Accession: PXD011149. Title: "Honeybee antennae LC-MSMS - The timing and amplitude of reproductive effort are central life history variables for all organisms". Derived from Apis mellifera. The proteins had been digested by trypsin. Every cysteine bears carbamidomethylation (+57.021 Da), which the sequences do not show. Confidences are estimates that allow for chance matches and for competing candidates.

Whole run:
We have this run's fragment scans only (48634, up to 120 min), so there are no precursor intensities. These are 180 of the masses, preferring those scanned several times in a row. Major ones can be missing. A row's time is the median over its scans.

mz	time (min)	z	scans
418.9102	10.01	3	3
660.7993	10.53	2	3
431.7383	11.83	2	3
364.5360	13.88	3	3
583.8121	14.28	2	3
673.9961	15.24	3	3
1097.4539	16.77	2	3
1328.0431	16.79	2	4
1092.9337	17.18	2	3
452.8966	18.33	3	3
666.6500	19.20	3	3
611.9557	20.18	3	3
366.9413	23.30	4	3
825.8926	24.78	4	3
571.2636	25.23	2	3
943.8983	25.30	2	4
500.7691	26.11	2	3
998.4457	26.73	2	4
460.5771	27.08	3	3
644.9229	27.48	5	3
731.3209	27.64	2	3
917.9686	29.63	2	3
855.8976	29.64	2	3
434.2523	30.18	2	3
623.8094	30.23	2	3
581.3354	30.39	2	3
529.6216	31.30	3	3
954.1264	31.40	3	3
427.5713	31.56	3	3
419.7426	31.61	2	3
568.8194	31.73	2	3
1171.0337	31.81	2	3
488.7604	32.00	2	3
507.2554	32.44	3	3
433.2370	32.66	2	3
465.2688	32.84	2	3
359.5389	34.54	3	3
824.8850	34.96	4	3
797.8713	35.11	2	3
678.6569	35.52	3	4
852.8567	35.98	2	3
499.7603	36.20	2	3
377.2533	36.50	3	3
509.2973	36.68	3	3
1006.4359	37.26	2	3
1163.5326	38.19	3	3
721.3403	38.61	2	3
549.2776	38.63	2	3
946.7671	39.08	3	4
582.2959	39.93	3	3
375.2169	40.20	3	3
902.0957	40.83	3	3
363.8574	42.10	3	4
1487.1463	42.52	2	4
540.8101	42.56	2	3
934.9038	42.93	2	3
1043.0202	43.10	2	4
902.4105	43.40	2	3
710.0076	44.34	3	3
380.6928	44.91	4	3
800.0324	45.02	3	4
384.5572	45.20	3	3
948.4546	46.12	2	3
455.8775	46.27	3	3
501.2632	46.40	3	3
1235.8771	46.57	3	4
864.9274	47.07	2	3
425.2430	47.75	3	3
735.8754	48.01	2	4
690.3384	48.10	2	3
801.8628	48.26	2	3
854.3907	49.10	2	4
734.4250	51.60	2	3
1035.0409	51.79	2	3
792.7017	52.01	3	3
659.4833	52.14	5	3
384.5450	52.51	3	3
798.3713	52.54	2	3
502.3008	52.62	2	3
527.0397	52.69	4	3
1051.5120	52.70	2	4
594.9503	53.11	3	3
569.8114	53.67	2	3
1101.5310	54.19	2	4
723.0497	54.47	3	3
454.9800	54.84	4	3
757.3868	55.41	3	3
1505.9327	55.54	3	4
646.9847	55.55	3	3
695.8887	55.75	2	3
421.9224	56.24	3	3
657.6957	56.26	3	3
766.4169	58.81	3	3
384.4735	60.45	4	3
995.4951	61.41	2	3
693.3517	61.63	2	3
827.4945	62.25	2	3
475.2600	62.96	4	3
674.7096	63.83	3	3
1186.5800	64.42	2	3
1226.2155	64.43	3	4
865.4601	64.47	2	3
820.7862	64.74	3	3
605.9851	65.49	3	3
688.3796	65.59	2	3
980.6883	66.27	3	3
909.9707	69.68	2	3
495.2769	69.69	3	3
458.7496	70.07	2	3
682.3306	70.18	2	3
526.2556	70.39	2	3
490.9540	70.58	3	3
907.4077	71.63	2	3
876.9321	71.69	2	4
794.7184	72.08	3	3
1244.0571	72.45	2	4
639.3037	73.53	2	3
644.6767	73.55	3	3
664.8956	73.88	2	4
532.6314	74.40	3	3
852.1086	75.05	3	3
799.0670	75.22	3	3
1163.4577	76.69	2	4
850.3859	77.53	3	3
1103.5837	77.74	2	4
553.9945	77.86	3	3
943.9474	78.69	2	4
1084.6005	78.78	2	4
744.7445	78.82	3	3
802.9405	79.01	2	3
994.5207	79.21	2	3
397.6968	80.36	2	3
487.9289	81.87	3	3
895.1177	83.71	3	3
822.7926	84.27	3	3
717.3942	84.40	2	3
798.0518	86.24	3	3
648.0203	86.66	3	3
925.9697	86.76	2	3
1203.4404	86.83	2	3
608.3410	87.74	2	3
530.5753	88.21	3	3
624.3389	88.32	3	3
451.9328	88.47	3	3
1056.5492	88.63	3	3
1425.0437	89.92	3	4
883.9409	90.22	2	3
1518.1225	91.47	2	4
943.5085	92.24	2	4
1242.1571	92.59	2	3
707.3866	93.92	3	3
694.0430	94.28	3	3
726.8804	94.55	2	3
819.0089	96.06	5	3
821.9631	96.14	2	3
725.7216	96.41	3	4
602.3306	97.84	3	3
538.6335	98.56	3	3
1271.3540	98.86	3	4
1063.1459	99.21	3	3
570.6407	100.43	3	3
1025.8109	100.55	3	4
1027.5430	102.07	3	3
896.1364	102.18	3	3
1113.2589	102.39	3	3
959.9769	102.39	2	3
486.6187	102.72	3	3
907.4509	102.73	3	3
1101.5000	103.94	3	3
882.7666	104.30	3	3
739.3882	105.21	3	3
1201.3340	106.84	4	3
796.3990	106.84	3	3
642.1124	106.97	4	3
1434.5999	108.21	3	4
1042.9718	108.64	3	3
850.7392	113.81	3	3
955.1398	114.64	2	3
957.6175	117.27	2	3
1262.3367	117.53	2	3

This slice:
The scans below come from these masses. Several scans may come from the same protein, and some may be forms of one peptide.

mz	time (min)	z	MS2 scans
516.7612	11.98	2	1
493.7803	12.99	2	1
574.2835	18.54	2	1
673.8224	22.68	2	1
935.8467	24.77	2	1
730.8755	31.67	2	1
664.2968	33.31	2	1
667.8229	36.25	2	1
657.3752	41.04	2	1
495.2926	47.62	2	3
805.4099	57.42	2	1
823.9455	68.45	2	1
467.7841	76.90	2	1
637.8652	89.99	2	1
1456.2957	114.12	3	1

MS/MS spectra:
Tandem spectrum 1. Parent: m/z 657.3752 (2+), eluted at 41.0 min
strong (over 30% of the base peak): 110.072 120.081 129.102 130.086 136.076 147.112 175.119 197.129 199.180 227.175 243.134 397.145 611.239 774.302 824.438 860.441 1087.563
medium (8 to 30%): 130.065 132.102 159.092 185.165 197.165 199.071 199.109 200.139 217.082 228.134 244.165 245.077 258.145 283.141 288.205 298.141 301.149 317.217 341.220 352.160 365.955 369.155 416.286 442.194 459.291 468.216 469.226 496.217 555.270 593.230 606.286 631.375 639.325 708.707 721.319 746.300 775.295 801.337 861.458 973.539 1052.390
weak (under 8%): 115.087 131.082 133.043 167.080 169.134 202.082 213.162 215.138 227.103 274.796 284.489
Hits: {"ILNLNDNTVGLK": "99%"}
From: Ran GTPase-activating protein 1 isoform X1 (411909, A0A7M7R5V8)
Marked peaks:
y1-H2O: 129.102
a2: 199.180
y10: 1087.563
y8: 860.441
y1-NH3: 130.086
y1: 147.112
b2: 227.175
y3: 317.217
y9: 973.539
int. TVG: 258.145
y4: 416.286
b3: 341.220
y6: 631.375
Looks chimeric with: SGDHVDYYDEL [z=2] - y1 132.102, b4 397.145, b5 496.217, b6 611.239, b7 774.302, b9 1052.390

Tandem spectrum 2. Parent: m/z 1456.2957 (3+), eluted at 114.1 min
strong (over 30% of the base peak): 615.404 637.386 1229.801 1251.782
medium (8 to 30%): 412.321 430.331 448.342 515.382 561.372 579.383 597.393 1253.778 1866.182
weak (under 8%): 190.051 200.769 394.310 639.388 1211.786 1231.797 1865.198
Hits: no peptide assigned

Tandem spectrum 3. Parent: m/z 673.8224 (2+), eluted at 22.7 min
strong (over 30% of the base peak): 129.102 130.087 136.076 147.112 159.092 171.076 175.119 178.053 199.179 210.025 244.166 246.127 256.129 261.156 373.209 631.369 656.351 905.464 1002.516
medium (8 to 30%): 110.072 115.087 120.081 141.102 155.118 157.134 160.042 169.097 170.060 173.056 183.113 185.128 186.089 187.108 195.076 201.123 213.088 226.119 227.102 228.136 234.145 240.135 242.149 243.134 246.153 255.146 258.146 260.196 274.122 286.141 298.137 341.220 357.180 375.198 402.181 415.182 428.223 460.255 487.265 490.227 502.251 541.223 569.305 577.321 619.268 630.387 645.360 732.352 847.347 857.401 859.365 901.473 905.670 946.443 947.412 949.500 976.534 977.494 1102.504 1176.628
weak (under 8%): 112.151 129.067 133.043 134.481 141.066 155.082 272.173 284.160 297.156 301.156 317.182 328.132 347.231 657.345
Hits: {"CLQNVLEDNNK": "99%"}
From: Golgi apparatus protein 1 isoform X1 (413732, A0A7M7R6P1)
Marked peaks:
y1-H2O: 129.102
a2: 246.127
y1: 147.112
y1-NH3: 130.087
y2: 261.156
y6: 732.352
y3: 375.198
b2: 274.122
y4: 490.227
y5: 619.268
b3: 402.181
a1: 133.043

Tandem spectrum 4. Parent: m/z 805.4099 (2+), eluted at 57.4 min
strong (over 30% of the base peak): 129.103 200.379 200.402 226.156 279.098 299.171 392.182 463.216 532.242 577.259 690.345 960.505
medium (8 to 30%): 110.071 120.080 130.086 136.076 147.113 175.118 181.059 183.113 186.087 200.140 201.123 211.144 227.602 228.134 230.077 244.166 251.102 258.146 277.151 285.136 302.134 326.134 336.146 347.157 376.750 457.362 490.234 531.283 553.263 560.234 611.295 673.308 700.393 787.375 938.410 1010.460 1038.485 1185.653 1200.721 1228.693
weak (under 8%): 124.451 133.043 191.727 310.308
Hits: {"KVM[+15.9949]DSLQDSKDSLK": "45%"}
From: Ran GTPase-activating protein 1 isoform X1 (411909, A0A7M7R5V8), if the peptide is right
Marked peaks:
b6: 690.345
y1-H2O: 129.103
b5: 577.259
b5-NH3: 560.234
y1: 147.113
b4: 490.234
b2-NH3: 211.144
y1-NH3: 130.086

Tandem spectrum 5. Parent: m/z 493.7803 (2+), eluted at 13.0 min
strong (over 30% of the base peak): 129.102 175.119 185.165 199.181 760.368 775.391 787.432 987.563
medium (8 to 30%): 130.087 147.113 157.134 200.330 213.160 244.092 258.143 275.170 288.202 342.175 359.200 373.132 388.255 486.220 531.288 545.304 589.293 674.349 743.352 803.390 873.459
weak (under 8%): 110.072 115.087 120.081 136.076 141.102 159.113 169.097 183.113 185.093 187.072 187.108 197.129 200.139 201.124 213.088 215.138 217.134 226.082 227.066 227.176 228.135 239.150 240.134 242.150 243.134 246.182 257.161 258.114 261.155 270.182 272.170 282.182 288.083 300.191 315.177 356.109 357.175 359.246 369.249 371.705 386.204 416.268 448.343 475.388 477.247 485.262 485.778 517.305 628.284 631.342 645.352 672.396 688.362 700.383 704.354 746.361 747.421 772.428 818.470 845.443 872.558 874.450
Hits: {"LIDQEIQK": "98%"}
From: KH domain-containing, RNA-binding, signal transduction-associated protein 2 isoform X1 (408710, A0A7M7R558)
Marked peaks:
a2: 199.181
y1-H2O: 129.102
y7: 873.459
y2-NH3: 258.143
y2: 275.170
y1: 147.113
y6-NH3: 743.352
y3: 388.255
y1-NH3: 130.087
y2-H2O: 257.161
b2: 227.176
y5: 645.352
y4: 517.305
parent-NH3 2+: 485.262
Looks chimeric with: ALGDDLQQK [z=2] - b3 242.150, b4 357.175, y5 631.342, y7 803.390

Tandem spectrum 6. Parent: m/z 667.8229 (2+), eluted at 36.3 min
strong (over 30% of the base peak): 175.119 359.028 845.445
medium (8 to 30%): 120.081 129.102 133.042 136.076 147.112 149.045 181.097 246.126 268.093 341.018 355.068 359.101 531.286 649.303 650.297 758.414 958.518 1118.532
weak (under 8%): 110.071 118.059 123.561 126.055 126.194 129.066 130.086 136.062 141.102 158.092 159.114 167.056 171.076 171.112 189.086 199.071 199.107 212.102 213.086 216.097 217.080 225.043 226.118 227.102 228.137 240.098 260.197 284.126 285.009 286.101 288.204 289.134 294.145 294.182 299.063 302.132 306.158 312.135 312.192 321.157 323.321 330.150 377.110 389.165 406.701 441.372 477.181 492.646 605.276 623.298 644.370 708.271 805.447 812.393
Hits: {"DTCISNIENIR": "99%"}
From: Peptidoglycan-recognition protein (727472, A0A7M6UVZ7)
Marked peaks:
y7: 845.445
y1: 175.119
y8: 958.518
imm(C(cam)): 133.042
b3-H2O: 359.101
y4: 531.286
y6: 758.414
b2-H2O: 199.071
y5: 644.370
a2: 189.086
b2: 217.080
y1-NH3: 158.092
y2: 288.204
b3: 377.110

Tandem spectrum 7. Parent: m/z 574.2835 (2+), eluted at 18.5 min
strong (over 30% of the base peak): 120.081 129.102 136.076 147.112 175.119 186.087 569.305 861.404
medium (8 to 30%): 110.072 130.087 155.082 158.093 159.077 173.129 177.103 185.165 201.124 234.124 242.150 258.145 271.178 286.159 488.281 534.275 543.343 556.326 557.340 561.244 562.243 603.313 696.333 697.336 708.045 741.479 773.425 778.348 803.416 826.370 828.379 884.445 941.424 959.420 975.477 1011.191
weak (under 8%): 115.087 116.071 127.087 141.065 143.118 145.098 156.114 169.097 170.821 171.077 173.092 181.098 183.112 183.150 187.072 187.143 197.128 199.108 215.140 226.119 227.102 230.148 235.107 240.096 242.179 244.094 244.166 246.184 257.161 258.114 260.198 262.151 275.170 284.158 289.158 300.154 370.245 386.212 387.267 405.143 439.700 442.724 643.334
Hits: {"ATGDSIDIAER": "75%"}
From: Alpha-N-acetylglucosaminidase (551437, A0A7M7IG60), if the peptide is right
Marked peaks:
y1: 175.119
y5: 603.313
y1-NH3: 158.093
y9: 975.477
y7: 803.416
y4: 488.281
b2-H2O: 155.082
a2: 145.098
b2: 173.092

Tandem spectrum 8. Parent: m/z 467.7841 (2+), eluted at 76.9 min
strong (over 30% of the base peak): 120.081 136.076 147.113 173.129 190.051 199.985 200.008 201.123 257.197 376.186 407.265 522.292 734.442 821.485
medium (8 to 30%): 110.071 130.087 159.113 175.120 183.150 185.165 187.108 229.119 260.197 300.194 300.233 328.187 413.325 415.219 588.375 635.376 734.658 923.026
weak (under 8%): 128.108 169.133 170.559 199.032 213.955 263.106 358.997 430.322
Hits: {"ISVIDFLK": "99%"}
From: Ran GTPase-activating protein 1 isoform X1 (411909, A0A7M7R5V8)
Marked peaks:
imm(F): 120.081
y3: 407.265
y6: 734.442
a2: 173.129
y4: 522.292
b2: 201.123
y1: 147.113
int. IDF: 376.186
int. SVID: 415.219
y5: 635.376
y2: 260.197
y1-NH3: 130.087
int. VID: 328.187
int. SV: 187.108
b3: 300.194
int. ID: 229.119
int. SV-CO: 159.113

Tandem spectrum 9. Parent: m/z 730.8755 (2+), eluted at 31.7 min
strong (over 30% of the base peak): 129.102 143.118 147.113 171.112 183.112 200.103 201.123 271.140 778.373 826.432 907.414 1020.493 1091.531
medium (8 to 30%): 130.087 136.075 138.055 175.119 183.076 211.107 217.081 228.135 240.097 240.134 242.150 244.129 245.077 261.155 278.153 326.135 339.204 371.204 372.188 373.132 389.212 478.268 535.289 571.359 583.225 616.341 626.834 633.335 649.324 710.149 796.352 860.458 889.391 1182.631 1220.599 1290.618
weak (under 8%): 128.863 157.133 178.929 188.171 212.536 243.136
Hits: {"AVAQALEENGSLMK": "99%"}
From: Ran GTPase-activating protein 1 isoform X1 (411909, A0A7M7R5V8)
Marked peaks:
y10: 1091.531
y8: 907.414
y9: 1020.493
y1-H2O: 129.102
int. AQ: 200.103
a2: 143.118
b2: 171.112
int. SL: 201.123
y1: 147.113
y7: 778.373
int. SL-H2O: 183.112
int. AQA: 271.140
y6: 649.324
y2: 278.153
y12: 1290.618
int. NGSL: 372.188
b3: 242.150
y8-H2O: 889.391
y5: 535.289
y4: 478.268
y1-NH3: 130.087
int. EEN: 373.132

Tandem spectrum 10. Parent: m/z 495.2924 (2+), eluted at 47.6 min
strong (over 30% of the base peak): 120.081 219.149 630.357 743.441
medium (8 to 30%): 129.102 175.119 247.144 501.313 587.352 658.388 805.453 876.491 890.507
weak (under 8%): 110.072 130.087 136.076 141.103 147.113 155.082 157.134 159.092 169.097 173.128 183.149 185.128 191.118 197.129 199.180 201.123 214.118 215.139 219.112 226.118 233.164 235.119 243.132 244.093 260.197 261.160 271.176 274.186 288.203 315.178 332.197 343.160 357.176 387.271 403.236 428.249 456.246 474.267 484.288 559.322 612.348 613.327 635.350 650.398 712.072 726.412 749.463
Hits: {"IAFALAEVR": "99%"}
From: KH domain-containing, RNA-binding, signal transduction-associated protein 2 isoform X1 (408710, A0A7M7R558)
Marked peaks:
imm(F): 120.081
y7: 805.453
y1: 175.119
y6: 658.388
y8: 876.491
b6: 587.352
y4: 474.267
a2: 157.134
b2: 185.128
y2: 274.186
b3: 332.197
b4: 403.236
Looks chimeric with: VFLENVIR [z=2] - b2 247.144, y2 288.203, y3 387.271, y4 501.313, y5 630.357, y6 743.441, y7 890.507

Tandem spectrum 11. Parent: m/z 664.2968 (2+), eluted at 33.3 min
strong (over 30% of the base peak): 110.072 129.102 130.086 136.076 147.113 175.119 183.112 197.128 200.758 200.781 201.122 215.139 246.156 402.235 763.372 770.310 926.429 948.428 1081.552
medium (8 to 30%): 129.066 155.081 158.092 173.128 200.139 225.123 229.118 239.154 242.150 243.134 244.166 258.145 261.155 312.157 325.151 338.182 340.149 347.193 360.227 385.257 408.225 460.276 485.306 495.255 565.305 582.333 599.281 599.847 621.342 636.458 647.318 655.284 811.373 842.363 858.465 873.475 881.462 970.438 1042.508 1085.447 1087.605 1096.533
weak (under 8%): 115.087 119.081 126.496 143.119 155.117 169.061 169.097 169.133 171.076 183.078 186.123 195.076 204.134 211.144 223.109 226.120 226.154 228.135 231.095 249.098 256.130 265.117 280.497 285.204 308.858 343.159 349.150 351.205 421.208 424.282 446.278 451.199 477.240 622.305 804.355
Hits: {"ELDSLDCSGFGK": "99%"}
From: Golgi apparatus protein 1 isoform X1 (413732, A0A7M7R6P1)
Marked peaks:
y1-H2O: 129.102
a2: 215.139
y7: 770.310
y1: 147.113
y1-NH3: 130.086
b2-H2O: 225.123
b2: 243.134
y6: 655.284
y10: 1085.447
y9: 970.438
y4: 408.225
y5: 495.255
b3-H2O: 340.149
y2: 204.134
y3: 351.205
y5-H2O: 477.240
y2-H2O: 186.123

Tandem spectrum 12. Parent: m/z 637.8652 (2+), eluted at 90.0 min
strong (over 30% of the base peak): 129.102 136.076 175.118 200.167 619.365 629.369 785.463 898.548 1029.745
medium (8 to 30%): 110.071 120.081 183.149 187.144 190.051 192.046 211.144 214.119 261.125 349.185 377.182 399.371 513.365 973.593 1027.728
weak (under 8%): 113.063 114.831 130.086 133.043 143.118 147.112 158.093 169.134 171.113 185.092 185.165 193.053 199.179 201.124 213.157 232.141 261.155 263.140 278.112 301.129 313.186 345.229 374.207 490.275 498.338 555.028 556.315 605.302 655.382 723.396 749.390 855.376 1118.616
Hits: no peptide assigned

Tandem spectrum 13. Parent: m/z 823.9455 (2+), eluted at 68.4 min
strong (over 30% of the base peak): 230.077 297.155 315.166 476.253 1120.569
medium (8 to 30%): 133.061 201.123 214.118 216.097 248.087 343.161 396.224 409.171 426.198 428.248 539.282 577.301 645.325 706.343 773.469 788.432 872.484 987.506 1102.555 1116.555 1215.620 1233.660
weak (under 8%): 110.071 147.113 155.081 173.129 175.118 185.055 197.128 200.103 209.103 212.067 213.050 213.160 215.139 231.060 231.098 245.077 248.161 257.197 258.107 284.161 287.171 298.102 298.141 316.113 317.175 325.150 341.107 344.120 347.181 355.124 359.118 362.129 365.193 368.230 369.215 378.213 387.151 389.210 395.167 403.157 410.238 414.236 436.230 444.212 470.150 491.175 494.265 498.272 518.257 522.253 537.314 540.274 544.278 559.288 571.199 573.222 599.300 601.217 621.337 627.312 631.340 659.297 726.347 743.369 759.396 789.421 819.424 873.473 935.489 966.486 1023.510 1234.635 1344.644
Hits: {"VNTVLPGFIETPMTK": "99%"}
From: (3R)-3-hydroxyacyl-CoA dehydrogenase (LOC552493, A0A7M7GJY4)
Marked peaks:
y10: 1120.569
y4: 476.253
b3: 315.166
b3-H2O: 297.155
y5: 577.301
b2: 214.118
b4-H2O: 396.224
y11: 1233.660
y10-H2O: 1102.555
y6: 706.343
int. NTVL: 428.248
int. PGFIET: 645.325
b4: 414.236
int. PGFIE: 544.278
y9: 1023.510
y2: 248.161
y7: 819.424
a3: 287.171
y1: 147.113
b3-NH3: 298.141
y5-H2O: 559.288

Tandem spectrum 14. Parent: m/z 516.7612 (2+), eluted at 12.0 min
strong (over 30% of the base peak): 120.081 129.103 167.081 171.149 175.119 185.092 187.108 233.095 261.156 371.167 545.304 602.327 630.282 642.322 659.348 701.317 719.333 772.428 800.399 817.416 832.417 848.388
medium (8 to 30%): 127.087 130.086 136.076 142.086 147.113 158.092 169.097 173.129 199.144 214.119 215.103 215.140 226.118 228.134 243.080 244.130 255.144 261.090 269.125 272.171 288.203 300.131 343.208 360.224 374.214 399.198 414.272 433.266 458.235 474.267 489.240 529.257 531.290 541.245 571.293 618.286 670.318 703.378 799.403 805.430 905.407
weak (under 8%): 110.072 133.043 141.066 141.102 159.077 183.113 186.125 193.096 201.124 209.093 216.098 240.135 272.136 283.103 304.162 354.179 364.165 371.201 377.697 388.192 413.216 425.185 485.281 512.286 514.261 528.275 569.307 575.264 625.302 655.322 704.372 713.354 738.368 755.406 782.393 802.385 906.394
Hits: {"EMINANVNK": "99%"}
From: (3R)-3-hydroxyacyl-CoA dehydrogenase (LOC552493, A0A7M7GJY4)
Marked peaks:
y6: 659.348
y1-H2O: 129.103
a2: 233.095
y2: 261.156
y7: 772.428
y5: 545.304
y6-NH3: 642.322
y4: 474.267
int. NANV: 399.198
y1: 147.113
b2: 261.090
int. NAN: 300.131
y3: 360.224
y1-NH3: 130.086
y2-NH3: 244.130
b5-H2O: 541.245
b2-H2O: 243.080
int. INAN: 413.216
y7-NH3: 755.406
y5-NH3: 528.275

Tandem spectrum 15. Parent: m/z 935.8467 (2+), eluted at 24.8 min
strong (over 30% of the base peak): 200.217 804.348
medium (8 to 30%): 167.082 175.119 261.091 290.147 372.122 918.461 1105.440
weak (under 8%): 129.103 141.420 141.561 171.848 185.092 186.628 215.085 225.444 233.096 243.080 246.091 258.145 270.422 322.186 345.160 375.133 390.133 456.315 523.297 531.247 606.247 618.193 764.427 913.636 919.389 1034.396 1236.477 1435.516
Hits: {"EMEMNMADDPTSNDDR": "99%"}
From: KH domain-containing, RNA-binding, signal transduction-associated protein 2 isoform X1 (408710, A0A7M7R558)
Marked peaks:
y7: 804.348
y10: 1105.440
y1: 175.119
b3-H2O: 372.122
y2: 290.147
b2: 261.091
y11: 1236.477
y9: 1034.396
a2: 233.096
b2-H2O: 243.080
b3: 390.133
y5: 606.247
int. MN: 246.091
b5-NH3: 618.193
int. EMN: 375.133

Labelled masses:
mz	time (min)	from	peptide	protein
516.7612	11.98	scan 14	EMINANVNK	(3R)-3-hydroxyacyl-CoA dehydrogenase (A0A7M7GJY4)
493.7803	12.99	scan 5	LIDQEIQK	KH domain-containing, RNA-binding, signal transduction-associated protein 2 isoform X1 (A0A7M7R558)
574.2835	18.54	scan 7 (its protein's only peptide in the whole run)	ATGDSIDIAER (uncertain)	Alpha-N-acetylglucosaminidase (A0A7M7IG60), if the peptide is right (rests on one peptide)
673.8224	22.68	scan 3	CLQNVLEDNNK	Golgi apparatus protein 1 isoform X1 (A0A7M7R6P1)
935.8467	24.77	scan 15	EMEMNMADDPTSNDDR	KH domain-containing, RNA-binding, signal transduction-associated protein 2 isoform X1 (A0A7M7R558)
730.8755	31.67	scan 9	AVAQALEENGSLMK	Ran GTPase-activating protein 1 isoform X1 (A0A7M7R5V8)
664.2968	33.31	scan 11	ELDSLDCSGFGK	Golgi apparatus protein 1 isoform X1 (A0A7M7R6P1)
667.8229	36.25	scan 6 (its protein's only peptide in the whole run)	DTCISNIENIR	Peptidoglycan-recognition protein (A0A7M6UVZ7) (rests on one peptide)
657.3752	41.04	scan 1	ILNLNDNTVGLK	Ran GTPase-activating protein 1 isoform X1 (A0A7M7R5V8)
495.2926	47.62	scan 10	IAFALAEVR	KH domain-containing, RNA-binding, signal transduction-associated protein 2 isoform X1 (A0A7M7R558)
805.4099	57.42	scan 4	KVM[+15.9949]DSLQDSKDSLK (only a guess)	Ran GTPase-activating protein 1 isoform X1 (A0A7M7R5V8), if the peptide is right
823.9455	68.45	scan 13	VNTVLPGFIETPMTK	(3R)-3-hydroxyacyl-CoA dehydrogenase (A0A7M7GJY4)
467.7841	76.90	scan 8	ISVIDFLK	Ran GTPase-activating protein 1 isoform X1 (A0A7M7R5V8)
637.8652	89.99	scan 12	unknown	-
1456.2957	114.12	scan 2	unknown	-

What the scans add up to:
- Scans 1, 8 and 9: 3 peptides of Ran GTPase-activating protein 1 isoform X1 (411909, A0A7M7R5V8). These scans cover residues 70-83, 244-255 and 420-427 of its 598 residues. Scan 4 may belong here too.
- Scans 3 and 11: 2 peptides of Golgi apparatus protein 1 isoform X1 (413732, A0A7M7R6P1). These scans cover residues 143-154 and 1044-1054 of its 1130 residues.
- Scans 5, 10 and 15: 3 peptides of KH domain-containing, RNA-binding, signal transduction-associated protein 2 isoform X1 (408710, A0A7M7R558). These scans cover residues 65-72, 184-192 and 210-225 of its 397 residues.
- Scans 13 and 14: 2 peptides of (3R)-3-hydroxyacyl-CoA dehydrogenase (LOC552493, A0A7M7GJY4). These scans cover residues 125-133 and 180-194 of its 246 residues.